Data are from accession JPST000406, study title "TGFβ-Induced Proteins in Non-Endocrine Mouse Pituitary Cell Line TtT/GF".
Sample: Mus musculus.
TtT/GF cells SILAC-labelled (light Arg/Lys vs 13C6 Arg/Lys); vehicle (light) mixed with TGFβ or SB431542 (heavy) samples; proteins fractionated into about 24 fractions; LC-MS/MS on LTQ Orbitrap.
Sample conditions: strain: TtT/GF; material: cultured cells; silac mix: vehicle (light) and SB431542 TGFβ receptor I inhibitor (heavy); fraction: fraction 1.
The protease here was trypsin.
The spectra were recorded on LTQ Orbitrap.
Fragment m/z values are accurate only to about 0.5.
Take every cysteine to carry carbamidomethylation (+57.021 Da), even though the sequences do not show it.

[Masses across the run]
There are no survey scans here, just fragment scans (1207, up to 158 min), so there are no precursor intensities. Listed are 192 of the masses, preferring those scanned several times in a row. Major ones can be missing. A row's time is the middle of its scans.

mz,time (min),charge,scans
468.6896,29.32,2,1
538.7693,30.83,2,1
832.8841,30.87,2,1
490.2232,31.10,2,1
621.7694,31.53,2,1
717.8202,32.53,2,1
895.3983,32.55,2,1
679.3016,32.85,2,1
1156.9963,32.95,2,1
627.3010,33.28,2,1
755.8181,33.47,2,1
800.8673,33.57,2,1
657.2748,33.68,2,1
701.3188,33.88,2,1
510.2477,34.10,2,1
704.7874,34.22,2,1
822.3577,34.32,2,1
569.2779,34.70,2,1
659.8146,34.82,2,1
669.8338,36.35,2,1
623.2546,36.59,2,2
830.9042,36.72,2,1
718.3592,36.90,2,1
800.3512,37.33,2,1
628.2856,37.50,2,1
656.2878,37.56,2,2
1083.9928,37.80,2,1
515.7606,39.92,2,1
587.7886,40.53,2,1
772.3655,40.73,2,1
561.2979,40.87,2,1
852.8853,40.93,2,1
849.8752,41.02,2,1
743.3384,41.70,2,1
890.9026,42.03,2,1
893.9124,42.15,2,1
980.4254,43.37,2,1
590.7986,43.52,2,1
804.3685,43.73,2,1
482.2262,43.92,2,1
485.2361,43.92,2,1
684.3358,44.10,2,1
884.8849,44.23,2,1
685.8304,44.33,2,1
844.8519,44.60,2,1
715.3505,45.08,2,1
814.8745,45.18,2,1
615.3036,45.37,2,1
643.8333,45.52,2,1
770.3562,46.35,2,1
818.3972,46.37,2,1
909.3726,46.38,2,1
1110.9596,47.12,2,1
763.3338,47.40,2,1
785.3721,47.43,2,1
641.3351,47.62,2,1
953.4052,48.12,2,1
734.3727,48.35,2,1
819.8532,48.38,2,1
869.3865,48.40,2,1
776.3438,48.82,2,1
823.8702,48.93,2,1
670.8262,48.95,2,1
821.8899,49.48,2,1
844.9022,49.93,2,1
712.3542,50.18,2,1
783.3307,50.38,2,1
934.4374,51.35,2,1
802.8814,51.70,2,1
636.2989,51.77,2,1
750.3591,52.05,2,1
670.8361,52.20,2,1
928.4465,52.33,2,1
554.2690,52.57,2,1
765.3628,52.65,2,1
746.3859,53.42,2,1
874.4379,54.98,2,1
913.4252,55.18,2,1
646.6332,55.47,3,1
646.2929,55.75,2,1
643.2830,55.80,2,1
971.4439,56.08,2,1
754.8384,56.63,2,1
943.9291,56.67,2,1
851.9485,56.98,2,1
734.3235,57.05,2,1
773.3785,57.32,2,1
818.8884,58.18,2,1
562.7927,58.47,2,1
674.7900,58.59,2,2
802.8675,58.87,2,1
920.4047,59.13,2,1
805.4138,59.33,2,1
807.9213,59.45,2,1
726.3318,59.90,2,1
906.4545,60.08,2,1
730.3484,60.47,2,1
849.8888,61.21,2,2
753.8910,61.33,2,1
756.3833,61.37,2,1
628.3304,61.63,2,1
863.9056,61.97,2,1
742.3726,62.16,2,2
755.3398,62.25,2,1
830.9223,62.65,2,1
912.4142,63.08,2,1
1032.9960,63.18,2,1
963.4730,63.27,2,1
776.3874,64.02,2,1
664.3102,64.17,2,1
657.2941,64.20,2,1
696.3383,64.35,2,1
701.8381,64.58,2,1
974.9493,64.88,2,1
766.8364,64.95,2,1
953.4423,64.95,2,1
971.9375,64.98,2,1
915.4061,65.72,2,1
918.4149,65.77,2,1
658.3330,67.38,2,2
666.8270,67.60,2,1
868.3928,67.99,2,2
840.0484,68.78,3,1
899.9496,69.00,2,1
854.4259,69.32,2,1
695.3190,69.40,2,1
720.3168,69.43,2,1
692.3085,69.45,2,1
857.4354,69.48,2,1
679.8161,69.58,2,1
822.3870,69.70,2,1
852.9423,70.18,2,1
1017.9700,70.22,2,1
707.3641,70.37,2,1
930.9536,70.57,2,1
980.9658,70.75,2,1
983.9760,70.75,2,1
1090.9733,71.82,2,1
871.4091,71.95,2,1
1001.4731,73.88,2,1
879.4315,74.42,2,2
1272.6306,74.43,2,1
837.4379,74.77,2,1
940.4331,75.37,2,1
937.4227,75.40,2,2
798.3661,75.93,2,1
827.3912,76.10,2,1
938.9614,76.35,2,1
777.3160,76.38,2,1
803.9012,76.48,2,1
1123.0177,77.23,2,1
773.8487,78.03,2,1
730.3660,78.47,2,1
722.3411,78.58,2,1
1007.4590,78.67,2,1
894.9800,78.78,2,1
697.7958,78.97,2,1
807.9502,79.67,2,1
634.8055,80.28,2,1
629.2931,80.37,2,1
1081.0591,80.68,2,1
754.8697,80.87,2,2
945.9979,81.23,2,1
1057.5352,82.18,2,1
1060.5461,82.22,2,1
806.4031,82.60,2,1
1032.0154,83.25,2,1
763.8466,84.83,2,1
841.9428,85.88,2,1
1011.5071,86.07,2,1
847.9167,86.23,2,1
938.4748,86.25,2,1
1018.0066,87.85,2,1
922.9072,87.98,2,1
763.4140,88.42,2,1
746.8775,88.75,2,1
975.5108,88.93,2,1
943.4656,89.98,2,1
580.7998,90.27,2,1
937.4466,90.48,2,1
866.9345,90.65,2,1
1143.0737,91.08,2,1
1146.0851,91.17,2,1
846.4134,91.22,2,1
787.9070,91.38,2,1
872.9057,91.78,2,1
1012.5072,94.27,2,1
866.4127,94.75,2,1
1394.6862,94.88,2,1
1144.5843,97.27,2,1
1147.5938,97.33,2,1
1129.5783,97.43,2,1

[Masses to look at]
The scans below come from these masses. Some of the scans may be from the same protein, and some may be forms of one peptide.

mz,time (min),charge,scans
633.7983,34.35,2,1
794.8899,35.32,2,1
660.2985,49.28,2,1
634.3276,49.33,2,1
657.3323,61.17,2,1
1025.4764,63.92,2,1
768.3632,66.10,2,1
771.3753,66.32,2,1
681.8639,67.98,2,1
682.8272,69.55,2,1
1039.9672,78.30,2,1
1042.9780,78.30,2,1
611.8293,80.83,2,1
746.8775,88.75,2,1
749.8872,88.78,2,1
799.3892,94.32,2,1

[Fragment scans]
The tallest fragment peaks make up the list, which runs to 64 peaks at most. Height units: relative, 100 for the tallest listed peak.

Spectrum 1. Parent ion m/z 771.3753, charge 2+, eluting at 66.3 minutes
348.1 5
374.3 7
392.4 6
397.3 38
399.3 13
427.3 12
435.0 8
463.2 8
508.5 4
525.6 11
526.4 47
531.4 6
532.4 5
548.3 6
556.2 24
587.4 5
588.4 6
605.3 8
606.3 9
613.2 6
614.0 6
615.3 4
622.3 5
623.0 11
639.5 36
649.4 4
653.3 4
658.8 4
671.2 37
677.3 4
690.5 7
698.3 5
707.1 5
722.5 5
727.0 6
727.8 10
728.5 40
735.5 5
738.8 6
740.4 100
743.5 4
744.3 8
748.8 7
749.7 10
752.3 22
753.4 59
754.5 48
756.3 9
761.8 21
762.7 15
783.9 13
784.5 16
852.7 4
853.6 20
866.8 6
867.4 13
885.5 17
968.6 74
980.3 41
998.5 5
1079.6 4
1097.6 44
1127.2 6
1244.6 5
What each peak is: {"y3": 397.3, "y4": 526.4, "y5": 639.5, "y6": 740.4, "y7": 853.6, "y8": 968.6, "y9": 1097.6, "y10(2+)": 623.0, "y12(2+)": 707.1, "y6-H2O": 722.5, "y9-H2O": 1079.6, "b4-H2O": 427.3, "b7-H2O": 784.5, "b8-H2O": 885.5}
Likeliest peptide: EPAFEDITLESER[Label:13C(6)] 0.99
Protein: Pre-mRNA-processing factor 40 homolog A (Prpf40a, Q9R1C7)

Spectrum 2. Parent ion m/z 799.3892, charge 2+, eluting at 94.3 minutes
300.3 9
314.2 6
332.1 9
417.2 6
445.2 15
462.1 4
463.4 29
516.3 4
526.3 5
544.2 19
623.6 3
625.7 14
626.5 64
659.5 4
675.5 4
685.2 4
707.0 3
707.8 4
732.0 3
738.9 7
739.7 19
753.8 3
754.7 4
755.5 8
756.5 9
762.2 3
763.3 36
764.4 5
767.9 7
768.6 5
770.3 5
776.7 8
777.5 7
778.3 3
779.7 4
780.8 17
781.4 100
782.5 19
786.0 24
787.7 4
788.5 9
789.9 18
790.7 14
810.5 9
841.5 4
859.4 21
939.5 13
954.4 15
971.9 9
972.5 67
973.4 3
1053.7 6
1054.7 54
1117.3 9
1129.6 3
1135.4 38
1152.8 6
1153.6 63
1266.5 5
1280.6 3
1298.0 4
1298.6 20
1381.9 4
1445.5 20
What each peak is: {"y2": 300.3, "y3": 463.4, "y4": 626.5, "y5": 739.7, "y6": 810.5, "y7": 939.5, "y8": 1054.7, "y9": 1153.6, "y10": 1266.5, "y11": 1381.9, "b3": 332.1, "b4": 445.2, "b5": 544.2, "b6": 659.5, "b7": 788.5, "b8": 859.4, "b9": 972.5, "b10": 1135.4, "b11": 1298.6, "b12": 1445.5, "b3-H2O": 314.2, "b5-H2O": 526.3, "b7-H2O": 770.3, "b8-H2O": 841.5, "b9-H2O": 954.4, "b11-H2O": 1280.6, "a4": 417.2, "a5": 516.3, "b9 isotope": 973.4}
Likeliest peptide: DTDIVDEAIYYFK[Label:13C(6)] 0.99
Protein: Actin-related protein 2/3 complex subunit 3 (Arpc3, Q9JM76)

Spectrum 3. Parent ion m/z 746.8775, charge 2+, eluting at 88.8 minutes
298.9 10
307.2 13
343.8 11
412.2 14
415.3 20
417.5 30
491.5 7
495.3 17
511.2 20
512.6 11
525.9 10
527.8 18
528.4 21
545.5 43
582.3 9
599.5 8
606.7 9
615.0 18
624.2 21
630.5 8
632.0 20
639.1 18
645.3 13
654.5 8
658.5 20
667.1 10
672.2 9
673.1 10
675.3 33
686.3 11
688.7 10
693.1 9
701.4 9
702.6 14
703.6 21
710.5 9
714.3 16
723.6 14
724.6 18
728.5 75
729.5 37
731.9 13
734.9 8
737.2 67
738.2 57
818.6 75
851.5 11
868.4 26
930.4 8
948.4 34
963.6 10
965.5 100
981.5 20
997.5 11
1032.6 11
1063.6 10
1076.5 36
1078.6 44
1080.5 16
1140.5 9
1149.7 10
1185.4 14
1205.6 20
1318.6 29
What each peak is: {"y3": 417.5, "y4": 545.5, "y5": 658.5, "y6": 818.6, "y7": 965.5, "y8": 1078.6, "y9": 1149.7, "y10(2+)": 632.0, "b4": 415.3, "b5": 528.4, "b6": 675.3, "b8": 948.4, "b9": 1076.5, "b10": 1205.6, "b11": 1318.6, "b8-H2O": 930.4}
Likeliest peptide: DDLALFCLQELR 0.99
Protein: ER membrane protein complex subunit 2 (Emc2, Q9CRD2)

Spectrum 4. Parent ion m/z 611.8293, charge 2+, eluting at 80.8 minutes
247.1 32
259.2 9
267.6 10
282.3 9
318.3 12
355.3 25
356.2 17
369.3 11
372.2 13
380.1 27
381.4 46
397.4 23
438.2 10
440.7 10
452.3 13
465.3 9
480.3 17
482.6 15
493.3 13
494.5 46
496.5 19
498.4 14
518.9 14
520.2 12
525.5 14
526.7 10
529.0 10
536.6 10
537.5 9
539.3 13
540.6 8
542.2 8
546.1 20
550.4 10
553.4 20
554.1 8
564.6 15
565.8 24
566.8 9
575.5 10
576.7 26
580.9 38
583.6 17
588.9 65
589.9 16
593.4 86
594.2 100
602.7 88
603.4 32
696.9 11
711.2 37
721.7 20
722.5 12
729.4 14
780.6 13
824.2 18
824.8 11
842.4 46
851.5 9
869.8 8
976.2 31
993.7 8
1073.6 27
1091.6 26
What each peak is: {"y2": 247.1, "y3": 381.4, "y4": 494.5, "y5": 593.4, "y7": 851.5, "b2": 259.2, "b3": 372.2, "b6": 729.4, "b7": 842.4, "b9": 1091.6, "b9-H2O": 1073.6, "parent-H2O(2+)": 602.7}
Likeliest peptide: EELEEVIK[Label:13C(6)]DI 0.99
Protein: Proteasome subunit alpha type-5 (Psma5, Q9Z2U1)

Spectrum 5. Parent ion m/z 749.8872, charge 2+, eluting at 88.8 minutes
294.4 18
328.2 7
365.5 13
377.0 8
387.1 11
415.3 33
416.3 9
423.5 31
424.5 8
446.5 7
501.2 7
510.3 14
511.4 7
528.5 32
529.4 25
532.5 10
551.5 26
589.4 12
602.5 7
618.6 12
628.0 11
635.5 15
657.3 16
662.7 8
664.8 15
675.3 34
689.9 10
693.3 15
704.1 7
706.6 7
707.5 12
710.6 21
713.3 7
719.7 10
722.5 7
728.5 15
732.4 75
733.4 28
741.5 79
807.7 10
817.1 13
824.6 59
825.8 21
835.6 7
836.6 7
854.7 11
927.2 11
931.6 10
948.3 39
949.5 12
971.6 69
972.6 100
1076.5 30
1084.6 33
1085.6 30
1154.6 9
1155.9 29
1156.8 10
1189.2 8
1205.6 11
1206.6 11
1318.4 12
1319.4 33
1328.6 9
Compared with scan 3, this peptide measures about 6.02 Da heavier. Shared peaks include scan 3's b4, b5, b6, b8, b9 and b10. Shifted by that mass: scan 3's y3 to 423.5, y4 to 551.5, y6 to 824.6, y7 to 971.6, y8 to 1084.6.
What each peak is: {"y2": 294.4, "y3": 423.5, "y4": 551.5, "y6": 824.6, "y7": 971.6, "y8": 1084.6, "y9": 1155.9, "b4": 415.3, "b5": 528.5, "b6": 675.3, "b7": 835.6, "b8": 948.3, "b9": 1076.5, "b10": 1205.6, "b5-H2O": 510.3, "b4 isotope": 416.3, "y3 isotope": 424.5, "b8 isotope": 949.5, "y9 isotope": 1156.8}
Likeliest peptide: DDLALFCLQELR[Label:13C(6)] 0.99
Protein: ER membrane protein complex subunit 2 (Emc2, Q9CRD2)

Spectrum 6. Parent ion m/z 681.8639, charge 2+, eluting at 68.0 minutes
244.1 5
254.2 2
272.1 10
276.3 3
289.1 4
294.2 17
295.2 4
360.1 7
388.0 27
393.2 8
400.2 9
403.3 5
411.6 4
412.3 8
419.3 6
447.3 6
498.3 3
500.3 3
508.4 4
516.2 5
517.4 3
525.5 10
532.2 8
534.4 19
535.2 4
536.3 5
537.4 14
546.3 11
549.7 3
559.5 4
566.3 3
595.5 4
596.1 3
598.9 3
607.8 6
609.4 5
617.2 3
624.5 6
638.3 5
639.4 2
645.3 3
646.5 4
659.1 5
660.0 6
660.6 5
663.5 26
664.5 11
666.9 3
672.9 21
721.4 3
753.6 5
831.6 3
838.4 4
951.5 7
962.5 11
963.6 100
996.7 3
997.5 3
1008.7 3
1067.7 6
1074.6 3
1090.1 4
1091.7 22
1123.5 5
What each peak is: {"y4": 412.3, "y5": 525.5, "y7": 753.6, "y9": 963.6, "y10": 1091.7, "y10(2+)": 546.3, "b3": 272.1, "b4": 400.2, "b8": 838.4, "b9": 951.5, "b10": 1008.7, "b11": 1123.5, "y10-NH3": 1074.6, "y10-H2O(2+)": 537.4, "b3-H2O": 254.2, "b7-H2O": 721.4, "a3": 244.1, "parent-H2O(2+)": 672.9}
Likeliest peptide: DGVQPLEVLGDSK[Label:13C(6)] 0.99
Protein: Proliferation marker protein Ki-67 (Mki67, E9PVX6)

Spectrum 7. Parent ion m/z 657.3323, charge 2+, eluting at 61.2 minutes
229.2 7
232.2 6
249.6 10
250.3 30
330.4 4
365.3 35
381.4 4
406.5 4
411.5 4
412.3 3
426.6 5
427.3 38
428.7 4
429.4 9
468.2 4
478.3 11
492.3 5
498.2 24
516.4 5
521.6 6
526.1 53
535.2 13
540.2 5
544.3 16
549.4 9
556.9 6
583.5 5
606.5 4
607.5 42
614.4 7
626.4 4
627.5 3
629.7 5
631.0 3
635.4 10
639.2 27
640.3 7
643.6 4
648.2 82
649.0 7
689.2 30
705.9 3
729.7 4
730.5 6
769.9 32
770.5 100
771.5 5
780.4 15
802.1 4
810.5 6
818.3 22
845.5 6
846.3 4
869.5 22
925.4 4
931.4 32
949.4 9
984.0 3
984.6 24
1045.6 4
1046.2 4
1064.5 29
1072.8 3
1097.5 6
What each peak is: {"y2": 250.3, "y3": 365.3, "y4": 478.3, "y5": 607.5, "y6": 770.5, "y7": 869.5, "y8": 984.6, "y9(2+)": 549.4, "b3": 330.4, "b5": 544.3, "b8": 949.4, "b9": 1064.5, "y2-H2O": 232.2, "b4-H2O": 427.3, "b7-H2O": 818.3, "b8-H2O": 931.4, "parent-H2O(2+)": 648.2, "y6 isotope": 771.5}
Likeliest peptide: ESLDVYELDPK[Label:13C(6)] 0.99
Protein: Acid ceramidase (Asah1, Q9WV54)

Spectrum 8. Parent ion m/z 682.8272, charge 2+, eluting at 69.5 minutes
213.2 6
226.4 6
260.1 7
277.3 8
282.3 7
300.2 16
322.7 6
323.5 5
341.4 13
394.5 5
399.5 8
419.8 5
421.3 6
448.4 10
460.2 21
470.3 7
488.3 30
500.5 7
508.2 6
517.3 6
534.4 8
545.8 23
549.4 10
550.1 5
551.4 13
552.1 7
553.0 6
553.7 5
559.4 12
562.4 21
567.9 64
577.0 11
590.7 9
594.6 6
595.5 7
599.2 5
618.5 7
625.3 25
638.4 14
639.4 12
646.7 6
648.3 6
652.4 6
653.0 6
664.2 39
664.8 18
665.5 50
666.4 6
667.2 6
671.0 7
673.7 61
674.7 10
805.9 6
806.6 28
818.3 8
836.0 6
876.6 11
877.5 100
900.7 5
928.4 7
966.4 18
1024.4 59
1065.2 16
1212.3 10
What each peak is: {"y2": 300.2, "y3": 399.5, "y4": 562.4, "y6": 806.6, "y7": 877.5, "y8": 1024.4, "y9(2+)": 577.0, "y10(2+)": 625.3, "b2": 213.2, "b3": 341.4, "b4": 488.3, "b5": 559.4, "b8": 966.4, "b10": 1212.3, "y2-H2O": 282.3, "y9-H2O(2+)": 567.9, "b4-H2O": 470.3, "a4": 460.2, "parent-H2O(2+)": 673.7}
Likeliest peptide: DPQFAEDYVFK[Label:13C(6)] 0.99
Protein: 5'-3' exoribonuclease 2 (Xrn2, Q9DBR1)

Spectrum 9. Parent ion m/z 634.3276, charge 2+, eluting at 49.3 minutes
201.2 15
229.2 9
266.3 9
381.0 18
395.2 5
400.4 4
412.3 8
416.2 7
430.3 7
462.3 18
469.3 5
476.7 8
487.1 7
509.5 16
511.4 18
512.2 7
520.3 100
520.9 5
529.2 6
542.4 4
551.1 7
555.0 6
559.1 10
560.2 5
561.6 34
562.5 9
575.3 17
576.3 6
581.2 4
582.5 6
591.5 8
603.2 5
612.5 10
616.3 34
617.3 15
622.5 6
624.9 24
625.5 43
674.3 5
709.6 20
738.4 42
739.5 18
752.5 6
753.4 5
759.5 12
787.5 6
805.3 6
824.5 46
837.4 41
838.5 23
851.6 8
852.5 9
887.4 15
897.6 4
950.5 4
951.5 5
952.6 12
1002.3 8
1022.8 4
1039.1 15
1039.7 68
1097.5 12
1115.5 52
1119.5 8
What each peak is: {"y2": 266.3, "y4": 509.5, "y5": 622.5, "y6": 709.6, "y7": 824.5, "y8": 952.6, "y9": 1039.7, "y9(2+)": 520.3, "b2": 229.2, "b5": 559.1, "b7": 759.5, "b8": 887.4, "b9": 1002.3, "b10": 1115.5, "y9-H2O(2+)": 511.4, "b5-NH3": 542.4, "b10-H2O": 1097.5, "a2": 201.2, "a4": 416.2, "parent-H2O(2+)": 625.5, "b5 isotope": 560.2}
Likeliest peptide: DISQDSLQDIK[Label:13C(6)] 0.99
Protein: E3 ubiquitin-protein ligase ARIH1 (Arih1, Q9Z1K5)

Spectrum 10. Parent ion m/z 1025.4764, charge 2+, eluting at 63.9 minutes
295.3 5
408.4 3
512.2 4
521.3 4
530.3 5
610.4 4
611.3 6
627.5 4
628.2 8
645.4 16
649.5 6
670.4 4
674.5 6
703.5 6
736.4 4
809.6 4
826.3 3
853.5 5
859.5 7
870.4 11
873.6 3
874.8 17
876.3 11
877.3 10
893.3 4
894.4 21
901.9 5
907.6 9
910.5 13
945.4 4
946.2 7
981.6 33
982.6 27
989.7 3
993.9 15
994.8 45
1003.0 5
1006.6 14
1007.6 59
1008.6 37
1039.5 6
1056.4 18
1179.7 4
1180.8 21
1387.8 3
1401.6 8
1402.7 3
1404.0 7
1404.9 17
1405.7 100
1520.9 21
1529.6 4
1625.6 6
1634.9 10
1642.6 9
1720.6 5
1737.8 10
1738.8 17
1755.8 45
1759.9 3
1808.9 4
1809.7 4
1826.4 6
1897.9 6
What each peak is: {"y3": 295.3, "y4": 408.4, "y5": 521.3, "y6": 649.5, "y8": 907.6, "y9": 994.8, "y10": 1180.8, "y12": 1405.7, "y12(2+)": 703.5, "y13": 1520.9, "y14": 1634.9, "y16(2+)": 910.5, "b5": 530.3, "b6": 645.4, "b8": 870.4, "b9": 1056.4, "b12": 1401.6, "b13": 1529.6, "b14": 1642.6, "b15": 1755.8, "b17": 1897.9, "y12-H2O": 1387.8, "b5-H2O": 512.2, "b6-H2O": 627.5, "b6-NH3": 628.2, "b8-NH3": 853.5, "b9-NH3": 1039.5, "b14-NH3": 1625.6, "b15-H2O": 1737.8, "b15-NH3": 1738.8, "b16-H2O": 1808.9, "b12 isotope": 1402.7}
Likeliest peptide: DDANNDPQWSEEQLIAAK[Label:13C(6)] 0.99
Protein: Bifunctional phosphoribosylaminoimidazole carboxylase/phosphoribosylaminoimidazole succinocarboxamide synthetase (Paics, Q9DCL9)

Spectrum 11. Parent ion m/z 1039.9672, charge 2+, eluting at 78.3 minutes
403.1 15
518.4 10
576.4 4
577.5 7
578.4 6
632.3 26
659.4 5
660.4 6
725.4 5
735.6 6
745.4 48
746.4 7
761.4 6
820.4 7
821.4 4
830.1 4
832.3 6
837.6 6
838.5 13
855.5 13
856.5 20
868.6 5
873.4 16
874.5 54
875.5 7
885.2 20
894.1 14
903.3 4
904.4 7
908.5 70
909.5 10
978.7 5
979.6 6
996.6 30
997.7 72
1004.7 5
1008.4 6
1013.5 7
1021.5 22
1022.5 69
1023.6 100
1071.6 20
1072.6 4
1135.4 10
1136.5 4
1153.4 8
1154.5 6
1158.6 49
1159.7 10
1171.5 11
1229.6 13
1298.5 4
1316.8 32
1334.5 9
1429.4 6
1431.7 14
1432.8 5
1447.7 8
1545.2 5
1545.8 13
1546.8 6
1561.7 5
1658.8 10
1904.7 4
What each peak is: {"y4": 518.4, "y5": 632.3, "y6": 745.4, "y7": 908.5, "y8": 1071.6, "y9": 1158.6, "y10": 1229.6, "y11": 1316.8, "y12": 1431.7, "y13": 1545.8, "y14": 1658.8, "y14(2+)": 830.1, "y15(2+)": 894.1, "b9": 1008.4, "b10": 1171.5, "b11": 1334.5, "b12": 1447.7, "b13": 1561.7, "y15-H2O(2+)": 885.2, "b7-H2O": 832.3, "b8-NH3": 904.4, "b3-H2O or y3": 403.1, "y7 isotope": 909.5, "y8 isotope": 1072.6, "y9 isotope": 1159.7, "y12 isotope": 1432.8, "y13 isotope": 1546.8}
Likeliest peptide: EYQLNDSASYYLNDLDR 0.99
Protein: Guanine nucleotide-binding protein G(i) subunit alpha-3 (Gnai3, Q9DC51)

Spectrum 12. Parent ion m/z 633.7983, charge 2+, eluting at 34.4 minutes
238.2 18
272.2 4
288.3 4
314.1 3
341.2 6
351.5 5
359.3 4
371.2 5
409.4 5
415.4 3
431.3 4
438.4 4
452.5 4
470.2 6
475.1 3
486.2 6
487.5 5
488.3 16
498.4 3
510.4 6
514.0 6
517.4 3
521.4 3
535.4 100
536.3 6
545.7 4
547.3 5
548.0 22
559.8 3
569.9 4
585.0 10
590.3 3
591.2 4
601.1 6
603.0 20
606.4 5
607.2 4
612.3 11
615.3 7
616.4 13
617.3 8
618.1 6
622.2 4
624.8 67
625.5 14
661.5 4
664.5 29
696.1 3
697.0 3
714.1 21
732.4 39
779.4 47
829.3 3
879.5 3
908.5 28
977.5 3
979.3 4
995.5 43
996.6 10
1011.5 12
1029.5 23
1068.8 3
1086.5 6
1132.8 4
What each peak is: {"y2": 238.2, "y4": 438.4, "y5": 535.4, "y6": 664.5, "y7": 779.4, "y8": 908.5, "y9": 995.5, "y9(2+)": 498.4, "y10(2+)": 548.0, "b3": 272.2, "b4": 359.3, "b5": 488.3, "b7": 732.4, "b8": 829.3, "b10": 1029.5, "b11": 1086.5, "y5-H2O": 517.4, "y9-H2O": 977.5, "b4-H2O": 341.2, "b5-H2O": 470.2, "b10-H2O": 1011.5, "parent-H2O(2+)": 624.8, "y5 isotope": 536.3, "y9 isotope": 996.6}
Likeliest peptide: GDVSEDEPSLGR[Label:13C(6)] 0.99
Protein: mRNA cap guanine-N(7) methyltransferase (Rnmt, Q9D0L8)

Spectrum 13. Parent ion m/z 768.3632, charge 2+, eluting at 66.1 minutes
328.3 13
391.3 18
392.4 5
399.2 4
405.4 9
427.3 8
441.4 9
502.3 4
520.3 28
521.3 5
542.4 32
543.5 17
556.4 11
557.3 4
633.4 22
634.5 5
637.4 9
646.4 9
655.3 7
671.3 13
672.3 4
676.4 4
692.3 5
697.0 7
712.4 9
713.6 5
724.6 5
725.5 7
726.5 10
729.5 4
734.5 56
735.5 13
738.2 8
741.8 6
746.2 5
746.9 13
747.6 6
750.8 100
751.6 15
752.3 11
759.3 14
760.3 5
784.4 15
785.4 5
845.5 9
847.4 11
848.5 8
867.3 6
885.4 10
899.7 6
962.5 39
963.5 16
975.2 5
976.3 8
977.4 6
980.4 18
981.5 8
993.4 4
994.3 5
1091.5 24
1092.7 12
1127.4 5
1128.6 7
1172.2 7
Against scan 1, the neutral mass is about 6.02 Da lighter. Shifted by that mass: scan 1's y3 to 391.3, y4 to 520.3, y5 to 633.4, y6 to 734.5, y7 to 847.4.
What each peak is: {"y3": 391.3, "y4": 520.3, "y5": 633.4, "y6": 734.5, "y7": 847.4, "y8": 962.5, "y9": 1091.5, "y4-H2O": 502.3, "b4-H2O": 427.3, "b5-H2O": 556.4, "b6-H2O": 671.3, "b7-H2O": 784.4, "b8-H2O": 885.4, "parent-H2O(2+)": 759.3, "y3 isotope": 392.4, "y4 isotope": 521.3, "b5-H2O isotope": 557.3, "y5 isotope": 634.5, "b6-H2O isotope": 672.3, "y6 isotope": 735.5, "b7-H2O isotope": 785.4, "y8 isotope": 963.5}
Likeliest peptide: EPAFEDITLESER 0.99
Protein: Pre-mRNA-processing factor 40 homolog A (Prpf40a, Q9R1C7)

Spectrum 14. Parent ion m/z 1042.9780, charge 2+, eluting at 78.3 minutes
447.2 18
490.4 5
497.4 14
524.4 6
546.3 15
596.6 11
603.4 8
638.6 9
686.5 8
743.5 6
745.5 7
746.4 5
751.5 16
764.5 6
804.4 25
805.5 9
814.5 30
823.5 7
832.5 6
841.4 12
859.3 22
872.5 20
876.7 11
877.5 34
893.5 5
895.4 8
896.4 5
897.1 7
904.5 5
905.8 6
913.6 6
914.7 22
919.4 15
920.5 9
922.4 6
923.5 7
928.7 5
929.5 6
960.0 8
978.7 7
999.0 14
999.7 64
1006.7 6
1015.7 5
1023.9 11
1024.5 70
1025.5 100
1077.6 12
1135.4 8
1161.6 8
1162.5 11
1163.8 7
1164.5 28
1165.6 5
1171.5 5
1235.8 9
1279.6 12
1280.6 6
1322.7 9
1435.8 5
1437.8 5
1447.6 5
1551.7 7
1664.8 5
Compared with scan 11, the neutral mass is about 6.02 Da heavier. Recurring here: that scan's b10 and b12. Shifted by that mass: scan 11's y4 to 524.4, y5 to 638.6, y6 to 751.5, y7 to 914.7, y8 to 1077.6.
What each peak is: {"y4": 524.4, "y5": 638.6, "y6": 751.5, "y7": 914.7, "y8": 1077.6, "y9": 1164.5, "y10": 1235.8, "y11": 1322.7, "y12": 1437.8, "y13": 1551.7, "y14": 1664.8, "y15(2+)": 897.1, "y16(2+)": 978.7, "b10": 1171.5, "b12": 1447.6, "b6-H2O": 745.5, "b7-H2O": 832.5, "b8-NH3": 904.5, "a8": 893.5, "y9 isotope": 1165.6}
Likeliest peptide: EYQLNDSASYYLNDLDR[Label:13C(6)] 0.99
Protein: Guanine nucleotide-binding protein G(i) subunit alpha-3 (Gnai3, Q9DC51)

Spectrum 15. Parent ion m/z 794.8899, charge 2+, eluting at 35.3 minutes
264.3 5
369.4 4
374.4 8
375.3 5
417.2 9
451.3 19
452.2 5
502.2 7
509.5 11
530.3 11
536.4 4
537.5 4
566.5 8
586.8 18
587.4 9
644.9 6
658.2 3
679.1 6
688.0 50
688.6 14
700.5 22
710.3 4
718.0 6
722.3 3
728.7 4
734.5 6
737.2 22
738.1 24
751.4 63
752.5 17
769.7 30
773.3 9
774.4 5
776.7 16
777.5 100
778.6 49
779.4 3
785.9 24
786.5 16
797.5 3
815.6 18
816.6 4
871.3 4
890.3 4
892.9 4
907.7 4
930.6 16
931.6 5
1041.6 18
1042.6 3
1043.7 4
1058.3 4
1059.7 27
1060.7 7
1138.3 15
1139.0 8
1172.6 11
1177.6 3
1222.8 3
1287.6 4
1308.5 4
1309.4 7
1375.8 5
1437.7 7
What each peak is: {"y4": 451.3, "y5": 566.5, "y6": 700.5, "y7": 815.6, "y8": 930.6, "y9": 1059.7, "y10": 1172.6, "y10(2+)": 586.8, "y11": 1287.6, "y12(2+)": 688.0, "b4": 417.2, "b5": 530.3, "b10": 1138.3, "b12": 1308.5, "y2-NH3": 264.3, "y7-H2O": 797.5, "y9-H2O": 1041.6, "b8-H2O": 871.3, "b11-H2O": 1177.6, "a5": 502.2, "parent-H2O(2+)": 785.9, "y4 isotope": 452.2, "y7 isotope": 816.6, "y8 isotope": 931.6, "y9 isotope": 1060.7}
Likeliest peptide: DVSDIEDDK[Label:13C(6)]DGIQK[Label:13C(6)] 0.99
Protein: Hexokinase-2 (Hk2, O08528)

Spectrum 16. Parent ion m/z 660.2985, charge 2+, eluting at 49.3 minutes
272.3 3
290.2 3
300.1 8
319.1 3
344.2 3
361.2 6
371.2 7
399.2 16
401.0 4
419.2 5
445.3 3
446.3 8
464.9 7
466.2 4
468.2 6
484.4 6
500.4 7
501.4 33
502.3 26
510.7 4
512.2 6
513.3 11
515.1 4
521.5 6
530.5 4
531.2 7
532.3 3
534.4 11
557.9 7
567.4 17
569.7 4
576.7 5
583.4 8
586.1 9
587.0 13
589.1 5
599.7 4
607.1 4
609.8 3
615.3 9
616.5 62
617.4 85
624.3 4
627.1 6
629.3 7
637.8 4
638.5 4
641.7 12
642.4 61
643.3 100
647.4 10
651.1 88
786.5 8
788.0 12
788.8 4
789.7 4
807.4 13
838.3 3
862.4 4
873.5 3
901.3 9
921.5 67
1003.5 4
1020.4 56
What each peak is: {"y2": 290.2, "y3": 419.2, "y4": 534.4, "y5": 647.4, "y6": 807.4, "y7": 921.5, "y8": 1020.4, "y9(2+)": 567.4, "b3": 300.1, "b4": 399.2, "b5": 513.3, "b7": 786.5, "b8": 901.3, "y5-H2O": 629.3, "y8-NH3": 1003.5, "a4": 371.2, "a8": 873.5, "parent-H2O(2+)": 651.1}
Likeliest peptide: DAIVNCLDEDR 0.99
Protein: MICAL-like protein 1 (Micall1, Q8BGT6)

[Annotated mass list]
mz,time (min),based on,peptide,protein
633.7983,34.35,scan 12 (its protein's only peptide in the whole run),GDVSEDEPSLGR[Label:13C(6)],Rnmt (rests on one peptide)
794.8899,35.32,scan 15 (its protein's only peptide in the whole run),DVSDIEDDK[Label:13C(6)]DGIQK[Label:13C(6)],Hk2 (rests on one peptide)
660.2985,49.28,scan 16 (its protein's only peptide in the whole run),DAIVNCLDEDR,Micall1 (rests on one peptide)
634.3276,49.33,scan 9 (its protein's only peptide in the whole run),DISQDSLQDIK[Label:13C(6)],Arih1 (rests on one peptide)
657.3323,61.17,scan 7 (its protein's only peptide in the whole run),ESLDVYELDPK[Label:13C(6)],Asah1 (rests on one peptide)
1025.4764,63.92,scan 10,DDANNDPQWSEEQLIAAK[Label:13C(6)],Paics
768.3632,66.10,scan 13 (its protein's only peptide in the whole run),EPAFEDITLESER,Prpf40a (rests on one peptide)
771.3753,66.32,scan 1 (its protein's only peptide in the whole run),EPAFEDITLESER[Label:13C(6)],Prpf40a (rests on one peptide)
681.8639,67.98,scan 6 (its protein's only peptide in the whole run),DGVQPLEVLGDSK[Label:13C(6)],Mki67 (rests on one peptide)
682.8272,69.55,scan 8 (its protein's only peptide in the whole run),DPQFAEDYVFK[Label:13C(6)],Xrn2 (rests on one peptide)
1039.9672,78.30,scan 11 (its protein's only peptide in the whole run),EYQLNDSASYYLNDLDR,Gnai3 (rests on one peptide)
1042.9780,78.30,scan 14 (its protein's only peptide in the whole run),EYQLNDSASYYLNDLDR[Label:13C(6)],Gnai3 (rests on one peptide)
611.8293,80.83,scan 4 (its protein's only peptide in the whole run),EELEEVIK[Label:13C(6)]DI,Psma5 (rests on one peptide)
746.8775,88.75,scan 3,DDLALFCLQELR,Emc2
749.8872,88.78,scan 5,DDLALFCLQELR[Label:13C(6)],Emc2
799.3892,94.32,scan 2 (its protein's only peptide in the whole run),DTDIVDEAIYYFK[Label:13C(6)],Arpc3 (rests on one peptide)